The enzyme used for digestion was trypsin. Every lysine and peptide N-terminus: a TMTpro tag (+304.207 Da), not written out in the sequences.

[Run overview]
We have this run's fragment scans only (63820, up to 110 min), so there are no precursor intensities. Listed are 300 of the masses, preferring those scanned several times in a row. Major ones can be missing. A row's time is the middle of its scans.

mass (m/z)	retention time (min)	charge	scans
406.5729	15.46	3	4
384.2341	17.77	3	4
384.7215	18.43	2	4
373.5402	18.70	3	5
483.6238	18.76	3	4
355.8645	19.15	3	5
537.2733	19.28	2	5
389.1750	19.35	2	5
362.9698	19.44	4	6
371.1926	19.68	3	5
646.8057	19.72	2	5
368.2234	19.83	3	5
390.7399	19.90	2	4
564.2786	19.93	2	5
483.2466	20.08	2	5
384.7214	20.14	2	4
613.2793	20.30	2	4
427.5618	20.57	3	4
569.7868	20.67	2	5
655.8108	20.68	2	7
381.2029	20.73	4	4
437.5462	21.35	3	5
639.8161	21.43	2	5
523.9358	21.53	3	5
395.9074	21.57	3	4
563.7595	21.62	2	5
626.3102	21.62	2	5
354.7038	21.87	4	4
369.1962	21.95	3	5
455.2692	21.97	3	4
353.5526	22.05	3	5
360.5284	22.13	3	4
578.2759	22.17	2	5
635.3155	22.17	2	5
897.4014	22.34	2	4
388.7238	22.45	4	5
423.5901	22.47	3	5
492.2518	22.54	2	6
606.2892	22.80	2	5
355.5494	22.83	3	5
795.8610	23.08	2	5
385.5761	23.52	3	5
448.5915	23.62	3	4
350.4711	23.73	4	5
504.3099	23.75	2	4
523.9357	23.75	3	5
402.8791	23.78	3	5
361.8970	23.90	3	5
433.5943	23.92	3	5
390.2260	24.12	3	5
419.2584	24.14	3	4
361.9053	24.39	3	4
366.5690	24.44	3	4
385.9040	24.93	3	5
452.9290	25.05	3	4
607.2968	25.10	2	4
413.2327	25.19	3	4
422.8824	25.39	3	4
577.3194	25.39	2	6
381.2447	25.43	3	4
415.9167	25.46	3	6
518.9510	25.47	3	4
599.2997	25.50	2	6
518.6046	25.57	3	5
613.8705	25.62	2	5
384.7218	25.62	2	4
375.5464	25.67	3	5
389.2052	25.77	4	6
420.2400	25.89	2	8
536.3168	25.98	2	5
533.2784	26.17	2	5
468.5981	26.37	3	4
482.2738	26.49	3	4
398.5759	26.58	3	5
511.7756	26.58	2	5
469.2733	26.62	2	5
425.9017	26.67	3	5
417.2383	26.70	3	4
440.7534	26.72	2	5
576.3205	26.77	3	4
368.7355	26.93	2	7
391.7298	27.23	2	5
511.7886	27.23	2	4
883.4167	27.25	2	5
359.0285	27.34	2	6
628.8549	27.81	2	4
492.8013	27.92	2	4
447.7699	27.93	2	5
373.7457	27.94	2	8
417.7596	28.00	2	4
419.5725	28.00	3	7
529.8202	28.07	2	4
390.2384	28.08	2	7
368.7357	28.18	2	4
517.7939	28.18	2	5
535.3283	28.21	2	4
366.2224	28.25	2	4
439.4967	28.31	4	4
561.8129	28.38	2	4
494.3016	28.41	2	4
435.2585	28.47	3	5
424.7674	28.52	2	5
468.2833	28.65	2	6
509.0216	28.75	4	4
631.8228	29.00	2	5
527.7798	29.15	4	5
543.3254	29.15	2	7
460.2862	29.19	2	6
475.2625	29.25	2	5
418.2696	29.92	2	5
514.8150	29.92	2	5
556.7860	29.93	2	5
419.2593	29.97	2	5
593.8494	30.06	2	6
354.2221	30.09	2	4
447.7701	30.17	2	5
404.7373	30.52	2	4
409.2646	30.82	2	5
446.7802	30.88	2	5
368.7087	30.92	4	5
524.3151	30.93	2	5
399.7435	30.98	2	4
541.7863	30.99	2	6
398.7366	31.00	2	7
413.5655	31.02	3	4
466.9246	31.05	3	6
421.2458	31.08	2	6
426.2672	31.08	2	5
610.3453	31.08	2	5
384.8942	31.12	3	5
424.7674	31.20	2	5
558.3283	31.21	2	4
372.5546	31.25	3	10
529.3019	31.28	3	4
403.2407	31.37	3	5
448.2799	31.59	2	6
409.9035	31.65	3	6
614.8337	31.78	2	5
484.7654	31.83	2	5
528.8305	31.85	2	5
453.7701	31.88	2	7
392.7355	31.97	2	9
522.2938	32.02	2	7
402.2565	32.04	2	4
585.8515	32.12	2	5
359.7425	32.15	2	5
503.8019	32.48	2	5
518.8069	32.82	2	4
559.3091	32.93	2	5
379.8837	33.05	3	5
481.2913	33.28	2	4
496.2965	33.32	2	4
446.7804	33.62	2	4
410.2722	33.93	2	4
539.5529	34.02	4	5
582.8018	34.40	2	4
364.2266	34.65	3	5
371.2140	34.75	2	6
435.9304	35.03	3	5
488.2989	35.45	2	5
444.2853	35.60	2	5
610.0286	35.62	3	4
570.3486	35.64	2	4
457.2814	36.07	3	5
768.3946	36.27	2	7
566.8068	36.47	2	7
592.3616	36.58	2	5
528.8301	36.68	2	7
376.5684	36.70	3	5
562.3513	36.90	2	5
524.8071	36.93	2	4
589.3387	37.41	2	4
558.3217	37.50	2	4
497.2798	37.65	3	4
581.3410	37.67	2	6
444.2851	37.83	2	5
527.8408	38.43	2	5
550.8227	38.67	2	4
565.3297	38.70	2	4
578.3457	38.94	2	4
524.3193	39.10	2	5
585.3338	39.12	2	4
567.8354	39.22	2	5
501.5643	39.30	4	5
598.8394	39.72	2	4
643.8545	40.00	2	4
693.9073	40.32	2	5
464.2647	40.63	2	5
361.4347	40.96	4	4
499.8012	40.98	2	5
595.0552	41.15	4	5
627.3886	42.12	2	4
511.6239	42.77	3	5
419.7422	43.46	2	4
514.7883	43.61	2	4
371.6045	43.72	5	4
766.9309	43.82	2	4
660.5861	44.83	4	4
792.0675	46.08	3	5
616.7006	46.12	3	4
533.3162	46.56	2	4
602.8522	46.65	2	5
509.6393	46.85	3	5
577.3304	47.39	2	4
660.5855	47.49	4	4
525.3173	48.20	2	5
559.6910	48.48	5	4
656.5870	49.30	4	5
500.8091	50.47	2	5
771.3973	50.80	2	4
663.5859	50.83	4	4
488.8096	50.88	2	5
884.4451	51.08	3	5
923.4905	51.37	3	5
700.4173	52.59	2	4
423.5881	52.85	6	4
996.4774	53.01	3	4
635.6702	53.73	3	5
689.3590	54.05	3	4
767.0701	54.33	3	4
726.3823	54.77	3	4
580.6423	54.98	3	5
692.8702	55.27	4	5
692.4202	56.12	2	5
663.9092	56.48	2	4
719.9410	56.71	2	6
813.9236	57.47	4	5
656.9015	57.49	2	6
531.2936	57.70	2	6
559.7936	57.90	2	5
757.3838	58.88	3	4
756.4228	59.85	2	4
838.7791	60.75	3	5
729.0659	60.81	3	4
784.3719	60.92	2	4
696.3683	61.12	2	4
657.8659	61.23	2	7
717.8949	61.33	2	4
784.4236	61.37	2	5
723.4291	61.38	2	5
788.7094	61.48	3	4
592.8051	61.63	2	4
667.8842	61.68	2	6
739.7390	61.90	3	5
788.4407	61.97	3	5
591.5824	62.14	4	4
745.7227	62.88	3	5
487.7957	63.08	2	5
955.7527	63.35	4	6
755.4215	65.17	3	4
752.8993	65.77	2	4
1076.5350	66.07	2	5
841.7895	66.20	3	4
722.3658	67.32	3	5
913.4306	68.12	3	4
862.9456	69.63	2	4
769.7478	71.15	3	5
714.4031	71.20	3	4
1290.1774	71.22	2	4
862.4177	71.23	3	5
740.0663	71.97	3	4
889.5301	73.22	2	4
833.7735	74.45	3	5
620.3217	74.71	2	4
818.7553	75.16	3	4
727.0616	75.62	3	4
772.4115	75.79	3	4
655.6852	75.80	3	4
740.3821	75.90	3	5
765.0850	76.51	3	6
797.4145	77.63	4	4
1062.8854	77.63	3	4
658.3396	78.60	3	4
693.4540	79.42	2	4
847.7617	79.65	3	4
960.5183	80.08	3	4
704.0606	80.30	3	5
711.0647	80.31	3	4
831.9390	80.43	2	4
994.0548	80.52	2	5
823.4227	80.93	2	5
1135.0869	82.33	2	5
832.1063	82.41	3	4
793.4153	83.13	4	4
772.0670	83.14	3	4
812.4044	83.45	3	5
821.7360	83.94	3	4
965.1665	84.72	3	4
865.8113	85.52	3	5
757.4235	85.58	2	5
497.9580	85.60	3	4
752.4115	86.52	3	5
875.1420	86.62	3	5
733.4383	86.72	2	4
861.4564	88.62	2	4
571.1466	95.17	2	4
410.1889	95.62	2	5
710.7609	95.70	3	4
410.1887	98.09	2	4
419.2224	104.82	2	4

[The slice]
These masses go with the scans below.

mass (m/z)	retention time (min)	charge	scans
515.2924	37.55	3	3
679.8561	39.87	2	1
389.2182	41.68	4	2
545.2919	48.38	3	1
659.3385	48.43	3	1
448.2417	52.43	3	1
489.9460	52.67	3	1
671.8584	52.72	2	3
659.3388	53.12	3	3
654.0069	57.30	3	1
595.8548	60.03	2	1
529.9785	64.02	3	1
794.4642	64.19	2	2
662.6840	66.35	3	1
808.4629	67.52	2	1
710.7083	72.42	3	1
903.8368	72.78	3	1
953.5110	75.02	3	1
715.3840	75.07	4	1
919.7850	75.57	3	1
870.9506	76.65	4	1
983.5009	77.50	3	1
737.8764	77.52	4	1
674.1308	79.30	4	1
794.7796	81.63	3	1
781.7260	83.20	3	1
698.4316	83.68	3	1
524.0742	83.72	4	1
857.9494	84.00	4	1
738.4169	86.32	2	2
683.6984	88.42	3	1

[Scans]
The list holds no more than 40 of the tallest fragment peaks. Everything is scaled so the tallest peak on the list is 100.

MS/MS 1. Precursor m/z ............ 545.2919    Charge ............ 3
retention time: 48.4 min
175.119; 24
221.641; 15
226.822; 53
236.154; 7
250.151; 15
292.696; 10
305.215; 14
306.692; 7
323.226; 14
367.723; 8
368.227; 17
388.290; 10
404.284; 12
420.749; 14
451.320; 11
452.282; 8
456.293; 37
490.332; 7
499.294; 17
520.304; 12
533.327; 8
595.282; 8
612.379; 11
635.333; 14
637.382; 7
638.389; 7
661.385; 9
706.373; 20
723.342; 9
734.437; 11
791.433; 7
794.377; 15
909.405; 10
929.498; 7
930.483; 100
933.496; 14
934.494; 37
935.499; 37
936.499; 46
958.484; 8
Suggested sequence: HGLLDAQEYQR 99%
Fragment ions: 175.119 [y1] | 499.294 [b2] | 221.641 [b1²⁺] | 794.377 [y6] | 250.151 [b2²⁺] | 305.215 [intact tag] | 420.749 [b5²⁺] | 612.379 [b3] | 909.405 [y7] | 723.342 [y5] | 595.282 [y4] | 306.692 [b3²⁺]

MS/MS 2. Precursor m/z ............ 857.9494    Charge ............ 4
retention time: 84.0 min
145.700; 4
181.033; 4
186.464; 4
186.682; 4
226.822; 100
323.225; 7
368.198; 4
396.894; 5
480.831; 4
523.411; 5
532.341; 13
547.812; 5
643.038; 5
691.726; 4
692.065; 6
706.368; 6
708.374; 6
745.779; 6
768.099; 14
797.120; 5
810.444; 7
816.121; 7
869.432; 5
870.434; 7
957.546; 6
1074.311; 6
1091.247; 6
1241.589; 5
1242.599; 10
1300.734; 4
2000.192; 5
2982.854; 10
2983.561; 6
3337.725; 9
Suggested sequence: none found

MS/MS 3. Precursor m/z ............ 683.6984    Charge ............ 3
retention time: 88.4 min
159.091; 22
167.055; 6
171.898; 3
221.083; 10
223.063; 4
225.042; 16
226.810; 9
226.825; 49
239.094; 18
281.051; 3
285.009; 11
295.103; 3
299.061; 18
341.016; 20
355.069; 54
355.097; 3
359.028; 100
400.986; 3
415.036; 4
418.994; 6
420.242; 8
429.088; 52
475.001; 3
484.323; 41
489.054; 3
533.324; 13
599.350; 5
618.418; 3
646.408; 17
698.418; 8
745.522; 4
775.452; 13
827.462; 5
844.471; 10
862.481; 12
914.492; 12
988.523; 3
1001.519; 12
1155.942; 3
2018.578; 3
Suggested sequence: DLLESWSSEVDPVLR 99%
Fragment ions: 484.323 [y4] | 159.091 [immonium W] | 646.408 [b3] | 775.452 [b4] | 533.324 [b2] | 862.481 [b5] | 914.492 [y8] | 1001.519 [y9] | 844.471 [b5-H2O] | 698.418 [y6] | 420.242 [b1] | 827.462 [y7] | 599.350 [y5] | 618.418 [a3]

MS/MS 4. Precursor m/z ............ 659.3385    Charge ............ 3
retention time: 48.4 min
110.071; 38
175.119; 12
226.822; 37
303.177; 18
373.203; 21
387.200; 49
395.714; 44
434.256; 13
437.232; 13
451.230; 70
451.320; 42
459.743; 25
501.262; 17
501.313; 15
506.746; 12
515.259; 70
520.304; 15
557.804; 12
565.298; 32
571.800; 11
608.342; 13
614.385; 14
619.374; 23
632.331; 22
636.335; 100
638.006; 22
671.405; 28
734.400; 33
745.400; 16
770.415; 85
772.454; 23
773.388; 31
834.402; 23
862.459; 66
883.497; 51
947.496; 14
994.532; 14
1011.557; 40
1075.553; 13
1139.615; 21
Suggested sequence: EMAHQQIGM(ox)EVLNR 99%
Fragment ions: 636.335 [b3] | 770.415 [y7-CH4SO] | 515.259 [b6²⁺] | 451.230 [b5²⁺] | 883.497 [y8-CH4SO] | 387.200 [b4²⁺] | 1011.557 [y9-CH4SO] | 110.071 [immonium H] | 565.298 [b2] | 773.388 [b4] | 638.006 [precursor-CH4SO³⁺] | 1139.615 [y10-CH4SO] | 745.400 [a4] | 501.313 [y4] | 947.496 [y8] | 608.342 [a3] | 434.256 [b1] | 1075.553 [y9] | 175.119 [y1] | 506.746 [b6-NH3²⁺] | 571.800 [b7²⁺]

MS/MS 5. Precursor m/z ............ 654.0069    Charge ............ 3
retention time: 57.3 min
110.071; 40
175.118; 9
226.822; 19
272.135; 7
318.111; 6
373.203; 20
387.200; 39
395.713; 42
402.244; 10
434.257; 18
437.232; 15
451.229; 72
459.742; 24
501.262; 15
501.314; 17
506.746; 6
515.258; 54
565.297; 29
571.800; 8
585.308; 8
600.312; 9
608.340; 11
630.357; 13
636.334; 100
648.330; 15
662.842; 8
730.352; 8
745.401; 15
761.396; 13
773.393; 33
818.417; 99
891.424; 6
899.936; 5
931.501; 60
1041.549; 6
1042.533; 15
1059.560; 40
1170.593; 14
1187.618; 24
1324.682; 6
Compared with scan 4, this peptide measures about 15.99 Da lighter. Shared peaks include that scan's b3, b4, b4²⁺, b5²⁺, b6²⁺, b7²⁺, y1 and y4. Moved by the same mass: that scan's y8 to 931.501, y9 to 1059.560.
Suggested sequence: EMAHQQIGMEVLNR 99%
Fragment ions: 636.334 [b3] | 818.417 [y7] | 451.229 [b5²⁺] | 931.501 [y8] | 515.258 [b6²⁺] | 110.071 [immonium H] | 1059.560 [y9] | 387.200 [b4²⁺] | 773.393 [b4] | 565.297 [b2] | 1187.618 [y10] | 434.257 [b1] | 501.314 [y4] | 1042.533 [y9-NH3] | 648.330 [precursor-NH3³⁺] | 745.401 [a4] | 1170.593 [y10-NH3] | 761.396 [y6] | 630.357 [y5] | 608.340 [a3] | 402.244 [y3] | 600.312 [b8²⁺] | 175.118 [y1] | 585.308 [y10-H2O²⁺] | 730.352 [b10²⁺] | 571.800 [b7²⁺] | 662.842 [y11²⁺] | 272.135 [y2-NH3] | 318.111 [int. GME] | 506.746 [b6-NH3²⁺] | 1041.549 [y9-H2O] | 1324.682 [y11]

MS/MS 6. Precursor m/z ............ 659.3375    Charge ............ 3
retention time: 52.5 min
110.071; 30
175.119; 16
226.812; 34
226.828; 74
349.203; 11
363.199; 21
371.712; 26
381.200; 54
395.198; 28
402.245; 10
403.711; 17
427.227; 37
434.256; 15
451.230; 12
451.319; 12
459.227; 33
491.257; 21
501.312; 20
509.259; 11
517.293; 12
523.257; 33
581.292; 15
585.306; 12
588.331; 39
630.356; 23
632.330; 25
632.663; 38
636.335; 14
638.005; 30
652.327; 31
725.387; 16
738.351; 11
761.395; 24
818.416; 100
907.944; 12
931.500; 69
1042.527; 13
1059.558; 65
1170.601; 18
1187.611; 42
Same precursor as scan 4, but 4 min later. A modification may sit on another residue here, which would move the fragments between the two sites. The peaks in common include scan 4's b1, y1 and y4.
Suggested sequence: EM(ox)AHQQIGMEVLNR 99%
Fragment ions: 818.416 [y7] | 931.500 [y8] | 1059.558 [y9] | 381.200 [y6²⁺] | 1187.611 [y10] | 588.331 [b3-CH4SO] | 427.227 [int. QQIG] | 459.227 [b5²⁺] | 523.257 [b6²⁺] | 652.327 [b3] | 638.005 [precursor-CH4SO³⁺] | 110.071 [immonium H] | 395.198 [b4²⁺] | 761.395 [y6] | 630.356 [y5] | 501.312 [y4] | 1170.601 [y10-NH3] | 725.387 [b4-CH4SO] | 175.119 [y1] | 434.256 [b1] | 581.292 [b2] | 1042.527 [y9-NH3] | 585.306 [y10-H2O²⁺] | 517.293 [b2-CH4SO] | 738.351 [b10²⁺] | 402.245 [y3]

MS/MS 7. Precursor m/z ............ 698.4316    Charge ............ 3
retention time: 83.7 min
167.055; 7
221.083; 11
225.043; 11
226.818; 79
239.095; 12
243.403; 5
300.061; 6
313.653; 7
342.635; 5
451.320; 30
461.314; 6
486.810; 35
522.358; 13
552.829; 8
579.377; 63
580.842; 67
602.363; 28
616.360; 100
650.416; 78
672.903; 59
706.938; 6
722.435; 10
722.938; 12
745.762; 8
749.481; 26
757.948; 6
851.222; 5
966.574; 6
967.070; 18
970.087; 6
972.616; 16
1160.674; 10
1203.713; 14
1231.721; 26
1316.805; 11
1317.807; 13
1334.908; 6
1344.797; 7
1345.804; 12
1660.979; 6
Suggested sequence: RVLALDMGALVAGAK 99%
Fragment ions: 616.360 [b9²⁺] | 650.416 [y4] | 580.842 [b8²⁺] | 579.377 [y3] | 672.903 [b10²⁺] | 486.810 [b6²⁺] | 451.320 [y1] | 1231.721 [b9] | 749.481 [y5] | 972.616 [b6] | 1203.713 [a9] | 522.358 [y2] | 1317.807 [a10 isotope] | 722.938 [b11²⁺ isotope] | 1316.805 [a10] | 722.435 [b11²⁺] | 1160.674 [b8] | 552.829 [y9-NH3²⁺] | 1344.797 [b10] | 757.948 [b12²⁺] | 461.314 [b1]

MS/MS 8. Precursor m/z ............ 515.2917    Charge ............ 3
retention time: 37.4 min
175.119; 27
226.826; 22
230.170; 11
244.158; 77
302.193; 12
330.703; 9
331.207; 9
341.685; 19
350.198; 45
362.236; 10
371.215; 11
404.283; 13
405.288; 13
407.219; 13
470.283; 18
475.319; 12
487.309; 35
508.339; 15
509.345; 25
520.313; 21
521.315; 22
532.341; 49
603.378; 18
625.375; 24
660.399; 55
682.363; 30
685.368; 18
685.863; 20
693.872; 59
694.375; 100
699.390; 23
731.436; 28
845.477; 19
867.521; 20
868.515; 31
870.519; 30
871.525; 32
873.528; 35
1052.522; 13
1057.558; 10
Suggested sequence: GLGAGANPDVGRR 99%
Fragment ions: 244.158 [y4²⁺] | 660.399 [b5] | 532.341 [b3] | 350.198 [y6²⁺] | 487.309 [y4] | 682.363 [y6-NH3] | 731.436 [b6] | 175.119 [y1] | 699.390 [y6] | 845.477 [b7] | 341.685 [y6-NH3²⁺] | 470.283 [y4-NH3] | 603.378 [b4] | 1052.522 [y11-NH3] | 407.219 [y7²⁺] | 475.319 [b2] | 371.215 [y3-NH3] | 362.236 [b1] | 1057.558 [b9]

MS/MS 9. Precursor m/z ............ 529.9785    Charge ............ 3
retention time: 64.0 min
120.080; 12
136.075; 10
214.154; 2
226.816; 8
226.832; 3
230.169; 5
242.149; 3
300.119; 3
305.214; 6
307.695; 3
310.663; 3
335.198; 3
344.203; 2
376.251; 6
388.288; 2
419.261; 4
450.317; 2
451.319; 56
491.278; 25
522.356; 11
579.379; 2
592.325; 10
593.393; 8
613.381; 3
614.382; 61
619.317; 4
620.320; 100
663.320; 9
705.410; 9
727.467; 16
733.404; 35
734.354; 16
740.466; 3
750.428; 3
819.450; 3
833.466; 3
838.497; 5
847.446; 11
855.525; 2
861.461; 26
Suggested sequence: ADEIQIYK 99%
Fragment ions: 620.320 [b3] | 614.382 [y2] | 451.319 [y1] | 733.404 [b4] | 861.461 [b5] | 491.278 [b2] | 727.467 [y3] | 592.325 [a3] | 136.075 [immonium Y] | 705.410 [a4] | 376.251 [b1] | 305.214 [intact tag] | 838.497 [y4-NH3] | 833.466 [a5] | 307.695 [y2²⁺] | 242.149 [int. IQ] | 214.154 [int. IQ-CO] | 855.525 [y4]

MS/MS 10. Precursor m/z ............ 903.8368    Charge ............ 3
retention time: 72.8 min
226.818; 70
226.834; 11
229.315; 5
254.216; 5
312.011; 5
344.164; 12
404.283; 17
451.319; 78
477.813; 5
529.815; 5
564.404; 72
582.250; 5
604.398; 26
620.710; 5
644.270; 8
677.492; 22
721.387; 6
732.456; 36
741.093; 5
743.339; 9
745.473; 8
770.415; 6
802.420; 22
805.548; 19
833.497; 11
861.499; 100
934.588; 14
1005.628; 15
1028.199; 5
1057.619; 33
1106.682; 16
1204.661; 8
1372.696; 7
Suggested sequence: VTVQEPVM(ox)GENVTAEQLIK 99%
Fragment ions: 861.499 [b5] | 451.319 [y1] | 564.404 [y2] | 732.456 [b4] | 1057.619 [b7] | 604.398 [b3] | 677.492 [y3] | 805.548 [y4] | 404.283 [b1] | 1106.682 [y7] | 1005.628 [y6] | 934.588 [y5] | 344.164 [int. PVM(ox)] | 644.270 [int. PVM(ox)GEN] | 1204.661 [b8] | 1372.696 [b10-H2O]

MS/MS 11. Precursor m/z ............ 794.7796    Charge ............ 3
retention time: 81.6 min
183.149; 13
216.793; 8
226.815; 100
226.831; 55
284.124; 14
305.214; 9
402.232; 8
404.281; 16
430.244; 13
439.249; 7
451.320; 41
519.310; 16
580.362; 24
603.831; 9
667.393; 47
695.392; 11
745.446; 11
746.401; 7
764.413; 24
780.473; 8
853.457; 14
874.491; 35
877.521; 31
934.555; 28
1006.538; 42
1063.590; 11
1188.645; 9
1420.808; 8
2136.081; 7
Suggested sequence: VN(deam)GSTIEISLEGPISEK 99%
Fragment ions: 667.393 [y3] | 1006.538 [b7] | 451.320 [y1] | 877.521 [y5] | 934.555 [y6] | 580.362 [y2] | 764.413 [b5] | 519.310 [b2] | 404.281 [b1] | 284.124 [int. EGP] | 1063.590 [y7] | 305.214 [intact tag] | 1188.645 [b9-H2O] | 780.473 [y4] | 746.401 [b5-H2O]

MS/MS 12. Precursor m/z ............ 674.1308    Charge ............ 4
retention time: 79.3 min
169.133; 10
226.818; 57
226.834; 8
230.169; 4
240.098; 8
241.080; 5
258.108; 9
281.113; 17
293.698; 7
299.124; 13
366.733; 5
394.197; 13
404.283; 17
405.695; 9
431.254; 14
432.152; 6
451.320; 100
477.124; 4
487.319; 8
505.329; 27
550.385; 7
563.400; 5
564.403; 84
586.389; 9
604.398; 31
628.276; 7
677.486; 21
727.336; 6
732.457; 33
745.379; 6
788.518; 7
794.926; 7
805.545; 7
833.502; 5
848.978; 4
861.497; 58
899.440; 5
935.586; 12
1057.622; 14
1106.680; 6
Against scan 10, the neutral mass is about 15.99 Da lighter. Recurring here: that scan's b4, b5, b7, y1, y2, y3, y4 and y7.
Suggested sequence: VTVQEPVMGENVTAEQLIK 99%
Fragment ions: 451.320 [y1] | 564.403 [y2] | 861.497 [b5] | 732.457 [b4] | 604.398 [b3] | 505.329 [b2] | 677.486 [y3] | 404.283 [b1] | 1057.622 [b7] | 258.108 [int. QE] | 586.389 [b3-H2O] | 487.319 [b2-H2O] | 240.098 [int. QE-H2O] | 805.545 [y4] | 788.518 [y4-NH3] | 628.276 [int. PVMGEN] | 1106.680 [y7] | 432.152 [int. MGEN] | 833.502 [a5]

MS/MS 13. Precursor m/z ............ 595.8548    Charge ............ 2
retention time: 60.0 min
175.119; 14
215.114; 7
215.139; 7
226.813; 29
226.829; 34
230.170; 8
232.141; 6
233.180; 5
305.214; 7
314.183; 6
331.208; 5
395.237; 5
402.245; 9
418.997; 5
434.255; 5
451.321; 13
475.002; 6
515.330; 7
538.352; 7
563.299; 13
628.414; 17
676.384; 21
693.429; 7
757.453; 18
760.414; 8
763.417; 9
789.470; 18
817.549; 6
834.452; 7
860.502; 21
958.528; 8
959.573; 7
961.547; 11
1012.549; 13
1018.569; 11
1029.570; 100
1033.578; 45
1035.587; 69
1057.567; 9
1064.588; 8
Suggested sequence: EELLAVGR 99%
Fragment ions: 860.502 [b5] | 676.384 [b3] | 789.470 [b4] | 757.453 [y7] | 628.414 [y6] | 175.119 [y1] | 563.299 [b2] | 402.245 [y4] | 215.114 [y2-NH3] | 305.214 [intact tag] | 959.573 [b6] | 515.330 [y5] | 232.141 [y2] | 314.183 [y3-NH3] | 434.255 [b1] | 331.208 [y3]

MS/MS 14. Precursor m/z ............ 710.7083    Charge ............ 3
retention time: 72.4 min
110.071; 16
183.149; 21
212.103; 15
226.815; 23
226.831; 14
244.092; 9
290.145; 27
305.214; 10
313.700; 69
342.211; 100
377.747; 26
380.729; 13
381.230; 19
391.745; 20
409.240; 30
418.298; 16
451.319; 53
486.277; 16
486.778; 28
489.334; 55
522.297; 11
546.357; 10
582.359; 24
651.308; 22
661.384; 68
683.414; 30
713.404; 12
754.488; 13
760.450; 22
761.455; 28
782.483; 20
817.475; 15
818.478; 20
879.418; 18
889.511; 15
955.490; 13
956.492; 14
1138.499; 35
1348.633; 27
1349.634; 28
Suggested sequence: IAHGVPIGSDIDFVDDR 99%
Fragment ions: 342.211 [b4²⁺] | 313.700 [b3²⁺] | 489.334 [b2] | 1138.499 [y10] | 683.414 [b4] | 1349.634 [y12 isotope] | 290.145 [y2] | 1348.633 [y12] | 651.308 [y5] | 782.483 [b5] | 391.745 [b5²⁺] | 879.418 [y7] | 110.071 [immonium H] | 418.298 [b1] | 754.488 [a5] | 305.214 [intact tag]
Apparently also in the isolation window: GALDVGATAINEEMK (3+), giving 451.319 [y1] | 546.357 [b3] | 582.359 [y2] | 661.384 [b4] | 760.450 [b5] | 817.475 [b6]

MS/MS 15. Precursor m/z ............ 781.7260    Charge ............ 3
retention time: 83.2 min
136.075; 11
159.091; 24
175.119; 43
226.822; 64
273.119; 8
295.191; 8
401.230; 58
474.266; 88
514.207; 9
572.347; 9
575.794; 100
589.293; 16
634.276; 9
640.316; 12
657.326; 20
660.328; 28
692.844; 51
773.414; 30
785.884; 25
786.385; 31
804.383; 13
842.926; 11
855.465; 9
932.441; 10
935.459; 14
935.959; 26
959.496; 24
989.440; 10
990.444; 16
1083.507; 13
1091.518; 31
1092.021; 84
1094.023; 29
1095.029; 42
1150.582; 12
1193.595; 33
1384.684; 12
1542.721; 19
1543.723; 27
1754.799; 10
Suggested sequence: QRPDAYDYAWLADALDR 99%
Fragment ions: 575.794 [b7²⁺] | 474.266 [y4] | 401.230 [b4²⁺] | 692.844 [b9²⁺] | 175.119 [y1] | 1193.595 [y10] | 786.385 [b10²⁺ isotope] | 773.414 [y7] | 660.328 [y6] | 1543.723 [y13 isotope] | 935.959 [b13²⁺ isotope] | 785.884 [b10²⁺] | 159.091 [immonium W] | 959.496 [y8] | 657.326 [b8²⁺] | 1542.721 [y13] | 589.293 [y5] | 935.459 [b13²⁺] | 1150.582 [b7] | 1384.684 [b9] | 136.075 [immonium Y] | 1754.799 [y15] | 572.347 [b2-NH3] | 855.465 [b5-NH3] | 273.119 [y2-NH3] | 295.191 [b2²⁺]

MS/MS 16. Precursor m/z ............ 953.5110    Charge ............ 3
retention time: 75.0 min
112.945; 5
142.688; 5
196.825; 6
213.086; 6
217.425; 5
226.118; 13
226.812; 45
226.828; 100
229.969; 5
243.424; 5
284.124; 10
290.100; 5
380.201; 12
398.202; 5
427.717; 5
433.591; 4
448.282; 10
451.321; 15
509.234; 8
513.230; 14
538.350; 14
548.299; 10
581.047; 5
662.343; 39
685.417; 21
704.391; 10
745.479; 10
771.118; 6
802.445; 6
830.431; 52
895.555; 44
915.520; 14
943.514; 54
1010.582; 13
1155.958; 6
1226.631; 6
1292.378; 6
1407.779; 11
Suggested sequence: QDNPAIPDAPQPATGADPLFSK 99%
Fragment ions: 943.514 [b6] | 830.431 [b5] | 895.555 [y5] | 662.343 [b3] | 685.417 [y3] | 451.321 [y1] | 513.230 [int. PATGAD] | 538.350 [y2] | 915.520 [a6] | 1010.582 [y6] | 226.118 [int. PQ] | 1407.779 [y11] | 548.299 [b2] | 704.391 [y11²⁺] | 284.124 [int. PDA] | 448.282 [y5²⁺] | 509.234 [int. PDAPQ] | 1226.631 [b9] | 213.086 [int. PD] | 398.202 [int. QPAT]

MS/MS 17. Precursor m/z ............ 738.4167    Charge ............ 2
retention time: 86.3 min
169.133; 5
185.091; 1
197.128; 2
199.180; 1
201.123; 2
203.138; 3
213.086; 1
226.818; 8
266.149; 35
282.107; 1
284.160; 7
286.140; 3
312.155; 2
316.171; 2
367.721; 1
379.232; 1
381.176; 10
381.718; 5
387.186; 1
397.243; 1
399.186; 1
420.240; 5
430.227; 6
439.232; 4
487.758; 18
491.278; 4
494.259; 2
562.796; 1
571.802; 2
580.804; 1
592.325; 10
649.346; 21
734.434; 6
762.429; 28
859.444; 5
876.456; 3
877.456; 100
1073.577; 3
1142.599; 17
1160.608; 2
Suggested sequence: not identified

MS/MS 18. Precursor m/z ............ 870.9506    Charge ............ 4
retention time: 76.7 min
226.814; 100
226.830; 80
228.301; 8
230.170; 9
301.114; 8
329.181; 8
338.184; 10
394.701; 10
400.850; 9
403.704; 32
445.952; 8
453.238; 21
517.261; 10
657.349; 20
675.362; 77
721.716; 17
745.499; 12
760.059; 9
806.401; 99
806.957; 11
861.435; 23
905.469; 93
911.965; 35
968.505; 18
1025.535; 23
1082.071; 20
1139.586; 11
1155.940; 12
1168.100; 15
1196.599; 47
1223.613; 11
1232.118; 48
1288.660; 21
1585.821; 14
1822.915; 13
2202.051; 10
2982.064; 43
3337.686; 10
Suggested sequence: GPDTMVIAGGDLNITHEEESKENIFR 90%
Fragment ions: 806.401 [b5] | 905.469 [b6] | 675.362 [b4] | 1232.118 [y19²⁺] | 1196.599 [y18²⁺] | 911.965 [y12²⁺] | 1025.535 [y14²⁺] | 861.435 [y11²⁺] | 1288.660 [y20²⁺] | 657.349 [b4-H2O] | 1082.071 [y15²⁺] | 968.505 [y13²⁺] | 721.716 [y15³⁺] | 1168.100 [y17²⁺] | 1822.915 [y12] | 1139.586 [y16²⁺] | 1223.613 [y19-NH3²⁺] | 760.059 [y16³⁺] | 329.181 [int. NIT] | 301.114 [int. AGGD]

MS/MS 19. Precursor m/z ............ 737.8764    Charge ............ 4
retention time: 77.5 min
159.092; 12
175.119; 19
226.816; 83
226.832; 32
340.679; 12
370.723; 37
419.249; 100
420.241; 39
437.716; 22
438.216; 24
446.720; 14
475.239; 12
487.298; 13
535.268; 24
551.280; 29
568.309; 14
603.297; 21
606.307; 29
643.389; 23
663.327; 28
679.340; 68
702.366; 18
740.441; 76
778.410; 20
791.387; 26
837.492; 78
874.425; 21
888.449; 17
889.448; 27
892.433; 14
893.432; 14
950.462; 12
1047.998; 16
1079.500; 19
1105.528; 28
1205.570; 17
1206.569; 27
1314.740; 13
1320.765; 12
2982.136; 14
Suggested sequence: DMQVGDEVLFYHSNATPPGVAGIAR 90%
Fragment ions: 419.249 [y9²⁺] | 837.492 [y9] | 740.441 [y8] | 679.340 [b3] | 420.241 [b1] | 370.723 [y8²⁺] | 551.280 [b2] | 643.389 [y7] | 778.410 [b4] | 1079.500 [b7] | 175.119 [y1] | 1047.998 [b16-NH3²⁺] | 487.298 [y5] | 950.462 [b6]
Apparently also in the isolation window: DDAGQTLTTDWVQWNR (3+), giving 475.239 [y3] | 535.268 [b2] | 603.297 [y4] | 606.307 [b3] | 663.327 [b4] | 702.366 [y5] | 791.387 [b5] | 888.449 [y6] | 892.433 [b6] | 1205.570 [y9]

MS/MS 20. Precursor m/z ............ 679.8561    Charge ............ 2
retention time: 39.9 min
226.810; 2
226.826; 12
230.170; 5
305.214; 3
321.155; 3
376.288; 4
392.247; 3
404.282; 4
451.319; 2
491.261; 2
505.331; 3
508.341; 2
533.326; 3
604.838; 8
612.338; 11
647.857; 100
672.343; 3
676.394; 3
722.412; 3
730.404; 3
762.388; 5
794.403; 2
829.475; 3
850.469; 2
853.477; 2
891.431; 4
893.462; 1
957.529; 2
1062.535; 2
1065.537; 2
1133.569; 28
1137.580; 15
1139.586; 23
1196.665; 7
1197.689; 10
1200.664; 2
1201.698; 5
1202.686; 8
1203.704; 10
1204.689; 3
Suggested sequence: VEM(ox)NVQYR 90%
Fragment ions: 647.857 [precursor-CH4SO²⁺] | 762.388 [y6-CH4SO] | 404.282 [b1] | 376.288 [a1] | 891.431 [y7-CH4SO] | 305.214 [intact tag] | 730.404 [b4-CH4SO] | 829.475 [b5-CH4SO] | 505.331 [a2] | 321.155 [y2-NH3] | 533.326 [b2] | 957.529 [b6-CH4SO] | 794.403 [b4] | 893.462 [b5]

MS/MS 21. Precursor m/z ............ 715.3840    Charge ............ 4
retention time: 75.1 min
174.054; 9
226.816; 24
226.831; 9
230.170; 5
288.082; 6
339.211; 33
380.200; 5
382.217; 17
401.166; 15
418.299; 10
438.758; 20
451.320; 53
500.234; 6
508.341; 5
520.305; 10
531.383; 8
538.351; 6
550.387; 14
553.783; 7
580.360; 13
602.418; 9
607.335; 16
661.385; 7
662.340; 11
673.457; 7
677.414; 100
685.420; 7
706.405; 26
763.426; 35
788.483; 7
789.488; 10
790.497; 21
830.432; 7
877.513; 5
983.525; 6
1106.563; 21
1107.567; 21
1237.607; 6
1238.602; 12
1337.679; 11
Same neutral mass as scan 16, at another charge and at about the same time. Recurring here: that scan's b3, b5, y1, y2 and y3.
Suggested sequence: QDNPAIPDAPQPATGADPLFSK 60%
Fragment ions: 451.320 [y1] | 662.340 [b3] | 520.305 [a2] | 830.432 [b5] | 685.420 [y3] | 538.351 [y2]

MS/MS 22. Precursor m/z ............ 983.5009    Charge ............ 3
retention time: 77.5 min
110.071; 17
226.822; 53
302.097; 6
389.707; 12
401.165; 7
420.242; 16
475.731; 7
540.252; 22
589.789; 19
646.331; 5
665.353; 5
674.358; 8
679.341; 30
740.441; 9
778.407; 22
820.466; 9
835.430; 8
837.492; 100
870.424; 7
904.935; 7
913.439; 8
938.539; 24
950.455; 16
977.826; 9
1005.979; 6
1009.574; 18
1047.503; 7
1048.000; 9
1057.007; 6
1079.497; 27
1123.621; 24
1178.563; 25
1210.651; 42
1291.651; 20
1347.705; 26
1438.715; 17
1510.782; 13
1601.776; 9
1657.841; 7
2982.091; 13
Same neutral mass as scan 19, at another charge and at about the same time. The peaks in common include that scan's b1, b3, b4, b6, b7, y8 and y9.
Suggested sequence: DMQVGDEVLFYHSNATPPGVAGIAR 99%
Fragment ions: 837.492 [y9] | 1210.651 [y13] | 679.341 [b3] | 1079.497 [b7] | 1347.705 [y14] | 1178.563 [b8] | 938.539 [y10] | 1123.621 [y12] | 778.407 [b4] | 1291.651 [b9] | 1009.574 [y11] | 1438.715 [b10] | 110.071 [immonium H] | 950.455 [b6] | 420.242 [b1] | 1510.782 [y15] | 1048.000 [b16-H2O²⁺ isotope] | 820.466 [y9-NH3] | 977.826 [precursor-NH3³⁺] | 740.441 [y8] | 1601.776 [b11] | 674.358 [y14²⁺] | 913.439 [b13²⁺] | 835.430 [b5] | 401.165 [int. VGDE] | 1047.503 [b16-H2O²⁺] | 1657.841 [y16] | 302.097 [int. GDE] | 1005.979 [b15²⁺] | 665.353 [y14-H2O²⁺]

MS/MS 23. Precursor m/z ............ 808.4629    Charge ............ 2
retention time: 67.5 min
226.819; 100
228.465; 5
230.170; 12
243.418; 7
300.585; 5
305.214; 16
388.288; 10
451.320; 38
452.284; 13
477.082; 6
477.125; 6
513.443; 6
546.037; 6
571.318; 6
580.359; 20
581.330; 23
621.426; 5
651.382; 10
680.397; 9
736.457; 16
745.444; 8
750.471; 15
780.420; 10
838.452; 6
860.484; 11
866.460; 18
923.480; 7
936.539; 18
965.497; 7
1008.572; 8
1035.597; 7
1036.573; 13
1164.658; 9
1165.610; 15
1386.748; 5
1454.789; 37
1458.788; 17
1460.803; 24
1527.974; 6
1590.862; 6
Suggested sequence: FEVGEGIEK 99%
Fragment ions: 451.320 [y1] | 581.330 [b2] | 580.359 [y2] | 866.460 [b5] | 936.539 [y6] | 305.214 [intact tag] | 1165.610 [b8] | 750.471 [y4] | 1036.573 [b7] | 452.284 [b1] | 680.397 [b3] | 1164.658 [y8] | 1008.572 [a7] | 1035.597 [y7] | 923.480 [b6]

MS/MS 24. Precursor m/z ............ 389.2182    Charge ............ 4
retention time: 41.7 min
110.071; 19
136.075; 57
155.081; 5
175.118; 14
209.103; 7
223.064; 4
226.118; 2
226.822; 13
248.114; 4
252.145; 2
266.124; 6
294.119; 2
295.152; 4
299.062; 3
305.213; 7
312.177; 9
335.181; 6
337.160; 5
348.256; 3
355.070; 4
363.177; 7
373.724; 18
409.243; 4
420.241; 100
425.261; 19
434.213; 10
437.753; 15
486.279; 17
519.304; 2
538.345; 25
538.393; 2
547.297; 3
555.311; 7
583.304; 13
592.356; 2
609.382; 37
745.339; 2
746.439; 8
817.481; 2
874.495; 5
Suggested sequence: DYPGAHAIIHR 99%
Fragment ions: 420.241 [b1] | 136.075 [immonium Y] | 609.382 [y5] | 538.345 [y4] | 110.071 [immonium H] | 425.261 [y3] | 373.724 [y6²⁺] | 486.279 [y9²⁺] | 437.753 [y8²⁺] | 175.118 [y1] | 583.304 [b2] | 434.213 [int. PGAHA] | 312.177 [y2] | 746.439 [y6] | 555.311 [a2] | 363.177 [int. PGAH] | 209.103 [int. AH] | 305.213 [intact tag] | 266.124 [int. GAH] | 874.495 [y8] | 337.160 [int. GAHA] | 155.081 [int. PG] | 295.152 [y2-NH3] | 409.243 [y7²⁺] | 547.297 [int. PGAHAI] | 817.481 [y7] | 226.118 [int. PGA] | 592.356 [y5-NH3]

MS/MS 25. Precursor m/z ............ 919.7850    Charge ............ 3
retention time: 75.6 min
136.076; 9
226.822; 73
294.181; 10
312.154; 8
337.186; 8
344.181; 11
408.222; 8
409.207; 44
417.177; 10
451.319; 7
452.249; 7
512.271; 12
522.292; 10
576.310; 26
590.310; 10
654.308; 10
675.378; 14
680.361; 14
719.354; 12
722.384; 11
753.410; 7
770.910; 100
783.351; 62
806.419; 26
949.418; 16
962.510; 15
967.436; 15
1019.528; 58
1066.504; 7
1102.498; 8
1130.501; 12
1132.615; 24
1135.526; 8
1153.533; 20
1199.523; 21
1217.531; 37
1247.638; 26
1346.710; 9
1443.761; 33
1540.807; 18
Suggested sequence: M(ox)SDEPSYSPPVDIGGVMVGGTVSR 99%
Fragment ions: 770.910 [y16²⁺] | 783.351 [b4] | 1019.528 [y11] | 409.207 [int. PPVD] | 1217.531 [b8] | 1443.761 [y15] | 806.419 [y8] | 576.310 [y6] | 1247.638 [y13] | 1132.615 [y12] | 1199.523 [b8-H2O] | 1153.533 [b8-CH4SO] | 1540.807 [y16] | 949.418 [b6-H2O] | 962.510 [y10] | 967.436 [b6] | 675.378 [y7] | 719.354 [b4-CH4SO] | 1130.501 [b7] | 722.384 [y15²⁺] | 654.308 [b3] | 294.181 [int. PPV] | 590.310 [b3-CH4SO] | 522.292 [int. PPVDI] | 136.076 [immonium Y] | 1346.710 [y14] | 1102.498 [a7] | 312.154 [int. PVD] | 452.249 [b1] | 1066.504 [b7-CH4SO]

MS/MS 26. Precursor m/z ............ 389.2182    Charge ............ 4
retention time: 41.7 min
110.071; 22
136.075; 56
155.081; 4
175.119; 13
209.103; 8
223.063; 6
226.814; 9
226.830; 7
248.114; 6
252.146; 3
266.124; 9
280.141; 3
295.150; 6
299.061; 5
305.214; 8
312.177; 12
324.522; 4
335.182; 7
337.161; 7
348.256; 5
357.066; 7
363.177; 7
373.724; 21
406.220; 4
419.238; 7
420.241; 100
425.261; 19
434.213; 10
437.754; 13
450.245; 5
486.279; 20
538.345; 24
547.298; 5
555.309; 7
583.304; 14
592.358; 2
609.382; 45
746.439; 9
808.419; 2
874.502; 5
Same precursor as scan 24 and at about the same time. Shared peaks include scan 24's y3, y4, y5, y6, y6²⁺, y8, y8²⁺ and y9²⁺.
Suggested sequence: DYPGAHAIIHR 99%
Fragment ions: 420.241 [b1] | 136.075 [immonium Y] | 609.382 [y5] | 538.345 [y4] | 110.071 [immonium H] | 373.724 [y6²⁺] | 486.279 [y9²⁺] | 425.261 [y3] | 583.304 [b2] | 175.119 [y1] | 437.754 [y8²⁺] | 312.177 [y2] | 434.213 [int. PGAHA] | 266.124 [int. GAH] | 746.439 [y6] | 209.103 [int. AH] | 305.214 [intact tag] | 363.177 [int. PGAH] | 555.309 [a2] | 337.161 [int. GAHA] | 295.150 [y2-NH3] | 874.502 [y8] | 547.298 [int. PGAHAI] | 324.522 [y9³⁺] | 155.081 [int. PG] | 280.141 [int. AHA] | 808.419 [b5] | 592.358 [y5-NH3]

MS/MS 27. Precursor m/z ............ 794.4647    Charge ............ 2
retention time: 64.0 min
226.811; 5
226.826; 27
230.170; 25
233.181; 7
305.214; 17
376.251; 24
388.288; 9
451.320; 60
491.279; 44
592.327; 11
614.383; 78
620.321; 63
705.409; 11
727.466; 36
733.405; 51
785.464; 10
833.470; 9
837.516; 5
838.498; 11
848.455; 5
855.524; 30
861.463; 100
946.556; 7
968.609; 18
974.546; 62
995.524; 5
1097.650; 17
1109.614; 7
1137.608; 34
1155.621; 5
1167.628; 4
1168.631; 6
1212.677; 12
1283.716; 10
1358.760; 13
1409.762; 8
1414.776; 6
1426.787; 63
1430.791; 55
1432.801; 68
The same neutral mass as scan 9, at another charge and at about the same time. Shared peaks include scan 9's b2, b3, b4, b5, y1, y2, y3 and y4.
Suggested sequence: ADEIQIYK 99%
Fragment ions: 861.463 [b5] | 614.383 [y2] | 620.321 [b3] | 974.546 [b6] | 451.320 [y1] | 733.405 [b4] | 491.279 [b2] | 727.466 [y3] | 1137.608 [b7] | 855.524 [y4] | 376.251 [b1] | 968.609 [y5] | 1097.650 [y6] | 305.214 [intact tag] | 1212.677 [y7] | 705.409 [a4] | 838.498 [y4-NH3] | 592.327 [a3] | 785.464 [precursor-H2O²⁺] | 833.470 [a5] | 946.556 [a6] | 1109.614 [a7] | 837.516 [y4-H2O]

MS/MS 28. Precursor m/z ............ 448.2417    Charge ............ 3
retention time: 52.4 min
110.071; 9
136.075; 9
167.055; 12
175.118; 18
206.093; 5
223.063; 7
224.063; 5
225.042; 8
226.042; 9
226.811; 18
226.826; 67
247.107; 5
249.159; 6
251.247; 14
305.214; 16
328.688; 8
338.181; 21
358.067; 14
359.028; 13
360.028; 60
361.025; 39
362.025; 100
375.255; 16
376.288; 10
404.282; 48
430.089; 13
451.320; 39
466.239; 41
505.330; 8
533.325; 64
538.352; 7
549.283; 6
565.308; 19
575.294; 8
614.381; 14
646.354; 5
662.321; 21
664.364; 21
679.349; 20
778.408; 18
Compared with scan 20, this peptide measures about 15.99 Da lighter. The peaks in common include that scan's b1 and b2. Moved by the same mass: scan 20's b4 to 778.408.
Suggested sequence: VEMNVQYR 99%
Fragment ions: 533.325 [b2] | 404.282 [b1] | 466.239 [y3] | 338.181 [y2] | 662.321 [y5-NH3] | 664.364 [b3] | 679.349 [y5] | 565.308 [y4] | 175.118 [y1] | 778.408 [b4] | 305.214 [intact tag] | 376.288 [a1] | 136.075 [immonium Y] | 505.330 [a2] | 646.354 [b3-H2O]

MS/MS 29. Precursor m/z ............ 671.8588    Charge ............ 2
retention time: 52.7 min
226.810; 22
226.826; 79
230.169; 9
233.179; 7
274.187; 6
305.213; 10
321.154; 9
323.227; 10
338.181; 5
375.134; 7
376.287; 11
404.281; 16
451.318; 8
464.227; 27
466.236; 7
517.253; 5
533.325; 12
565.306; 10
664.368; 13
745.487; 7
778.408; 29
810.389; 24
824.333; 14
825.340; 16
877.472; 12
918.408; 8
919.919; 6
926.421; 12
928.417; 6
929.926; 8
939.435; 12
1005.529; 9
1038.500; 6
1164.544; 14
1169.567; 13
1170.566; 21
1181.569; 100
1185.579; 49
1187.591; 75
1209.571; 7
The same neutral mass as scan 28, at another charge and at about the same time. Recurring here: scan 28's b1, b2, b3, b4, y2, y3 and y4.
Suggested sequence: VEMNVQYR 99%
Fragment ions: 778.408 [b4] | 810.389 [y6] | 404.281 [b1] | 664.368 [b3] | 533.325 [b2] | 877.472 [b5] | 939.435 [y7] | 376.287 [a1] | 565.306 [y4] | 305.213 [intact tag] | 321.154 [y2-NH3] | 1005.529 [b6] | 375.134 [int. EMN] | 466.236 [y3] | 338.181 [y2]

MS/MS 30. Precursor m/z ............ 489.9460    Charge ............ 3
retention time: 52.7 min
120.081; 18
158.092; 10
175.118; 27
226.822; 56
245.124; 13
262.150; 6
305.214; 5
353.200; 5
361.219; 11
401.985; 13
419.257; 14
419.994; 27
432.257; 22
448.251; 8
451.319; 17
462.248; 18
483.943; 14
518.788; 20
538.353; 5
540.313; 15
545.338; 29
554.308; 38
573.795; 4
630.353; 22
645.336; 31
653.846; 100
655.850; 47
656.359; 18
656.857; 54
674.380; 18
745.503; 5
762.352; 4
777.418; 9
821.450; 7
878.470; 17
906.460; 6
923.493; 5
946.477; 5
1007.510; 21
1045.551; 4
Suggested sequence: REGFELAVSR 99%
Fragment ions: 554.308 [b7²⁺] | 545.338 [y5] | 175.118 [y1] | 432.257 [y4] | 630.353 [b3-NH3] | 1007.510 [y9] | 518.788 [b6²⁺] | 462.248 [b5²⁺] | 120.081 [immonium F] | 674.380 [y6] | 878.470 [y8] | 483.943 [precursor-H2O³⁺] | 245.124 [y2-NH3] | 361.219 [y3] | 158.092 [y1-NH3] | 777.418 [b4-NH3] | 821.450 [y7] | 906.460 [b5-NH3] | 262.150 [y2] | 923.493 [b5] | 305.214 [intact tag]

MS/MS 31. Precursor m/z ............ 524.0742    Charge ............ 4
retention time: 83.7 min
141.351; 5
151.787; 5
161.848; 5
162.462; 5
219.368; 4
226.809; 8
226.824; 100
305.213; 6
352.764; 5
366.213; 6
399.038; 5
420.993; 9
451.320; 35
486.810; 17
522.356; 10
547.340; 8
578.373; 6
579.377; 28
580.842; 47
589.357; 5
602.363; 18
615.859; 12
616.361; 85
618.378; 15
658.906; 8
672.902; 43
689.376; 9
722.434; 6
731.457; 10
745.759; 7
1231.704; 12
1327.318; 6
Same neutral mass as scan 7, in a different charge state and at about the same time. Shared peaks include scan 7's b8²⁺, b9, b9²⁺, b10²⁺, b11²⁺, y1, y2 and y3.
Suggested sequence: RVLALDMGALVAGAK 99%
Fragment ions: 616.361 [b9²⁺] | 580.842 [b8²⁺] | 672.902 [b10²⁺] | 451.320 [y1] | 579.377 [y3] | 486.810 [b6²⁺] | 1231.704 [b9] | 522.356 [y2] | 305.213 [intact tag] | 722.434 [b11²⁺]

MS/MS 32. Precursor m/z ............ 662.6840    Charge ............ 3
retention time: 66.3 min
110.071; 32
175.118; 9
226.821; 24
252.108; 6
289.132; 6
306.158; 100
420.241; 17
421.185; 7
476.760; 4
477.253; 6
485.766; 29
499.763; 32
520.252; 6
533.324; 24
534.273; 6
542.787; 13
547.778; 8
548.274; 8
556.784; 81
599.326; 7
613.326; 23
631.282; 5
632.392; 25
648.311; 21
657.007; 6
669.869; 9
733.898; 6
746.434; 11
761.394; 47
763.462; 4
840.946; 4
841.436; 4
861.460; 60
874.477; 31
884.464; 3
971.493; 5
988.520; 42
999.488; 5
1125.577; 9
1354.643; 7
Suggested sequence: DLVNDHNIIQVDMR 99%
Fragment ions: 306.158 [y2] | 556.784 [b7²⁺] | 861.460 [b5] | 761.394 [y6] | 988.520 [y8] | 110.071 [immonium H] | 499.763 [b6²⁺] | 874.477 [y7] | 632.392 [b3] | 533.324 [b2] | 613.326 [b8²⁺] | 648.311 [y5] | 420.241 [b1] | 746.434 [b4] | 175.118 [y1] | 1125.577 [y9] | 669.869 [b9²⁺] | 548.274 [b7-NH3²⁺] | 547.778 [b7-H2O²⁺] | 1354.643 [y11] | 421.185 [y3] | 252.108 [int. HN] | 733.898 [b10²⁺] | 520.252 [y4] | 657.007 [precursor-NH3³⁺] | 289.132 [y2-NH3] | 631.282 [y5-NH3] | 971.493 [y8-NH3] | 840.946 [b12²⁺]

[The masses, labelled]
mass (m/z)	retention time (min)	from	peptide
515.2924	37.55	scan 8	GLGAGANPDVGRR
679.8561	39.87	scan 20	VEM(ox)NVQYR
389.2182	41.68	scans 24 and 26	DYPGAHAIIHR
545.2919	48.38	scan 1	HGLLDAQEYQR
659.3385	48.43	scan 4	EMAHQQIGM(ox)EVLNR
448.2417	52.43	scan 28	VEMNVQYR
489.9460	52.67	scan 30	REGFELAVSR
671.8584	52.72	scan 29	VEMNVQYR
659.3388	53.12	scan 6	EM(ox)AHQQIGMEVLNR
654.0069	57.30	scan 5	EMAHQQIGMEVLNR
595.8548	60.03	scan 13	EELLAVGR
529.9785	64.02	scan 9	ADEIQIYK
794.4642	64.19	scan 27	ADEIQIYK
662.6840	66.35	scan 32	DLVNDHNIIQVDMR
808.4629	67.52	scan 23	FEVGEGIEK
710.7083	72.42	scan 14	IAHGVPIGSDIDFVDDR
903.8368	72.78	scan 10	VTVQEPVM(ox)GENVTAEQLIK
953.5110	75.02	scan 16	QDNPAIPDAPQPATGADPLFSK
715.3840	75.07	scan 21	QDNPAIPDAPQPATGADPLFSK (uncertain)
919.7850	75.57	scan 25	M(ox)SDEPSYSPPVDIGGVMVGGTVSR
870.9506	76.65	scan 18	GPDTMVIAGGDLNITHEEESKENIFR
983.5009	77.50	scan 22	DMQVGDEVLFYHSNATPPGVAGIAR
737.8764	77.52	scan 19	DMQVGDEVLFYHSNATPPGVAGIAR
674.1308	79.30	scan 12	VTVQEPVMGENVTAEQLIK
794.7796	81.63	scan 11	VN(deam)GSTIEISLEGPISEK
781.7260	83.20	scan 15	QRPDAYDYAWLADALDR
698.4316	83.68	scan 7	RVLALDMGALVAGAK
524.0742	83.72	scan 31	RVLALDMGALVAGAK
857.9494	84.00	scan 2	no label
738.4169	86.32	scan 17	no label
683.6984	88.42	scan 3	DLLESWSSEVDPVLR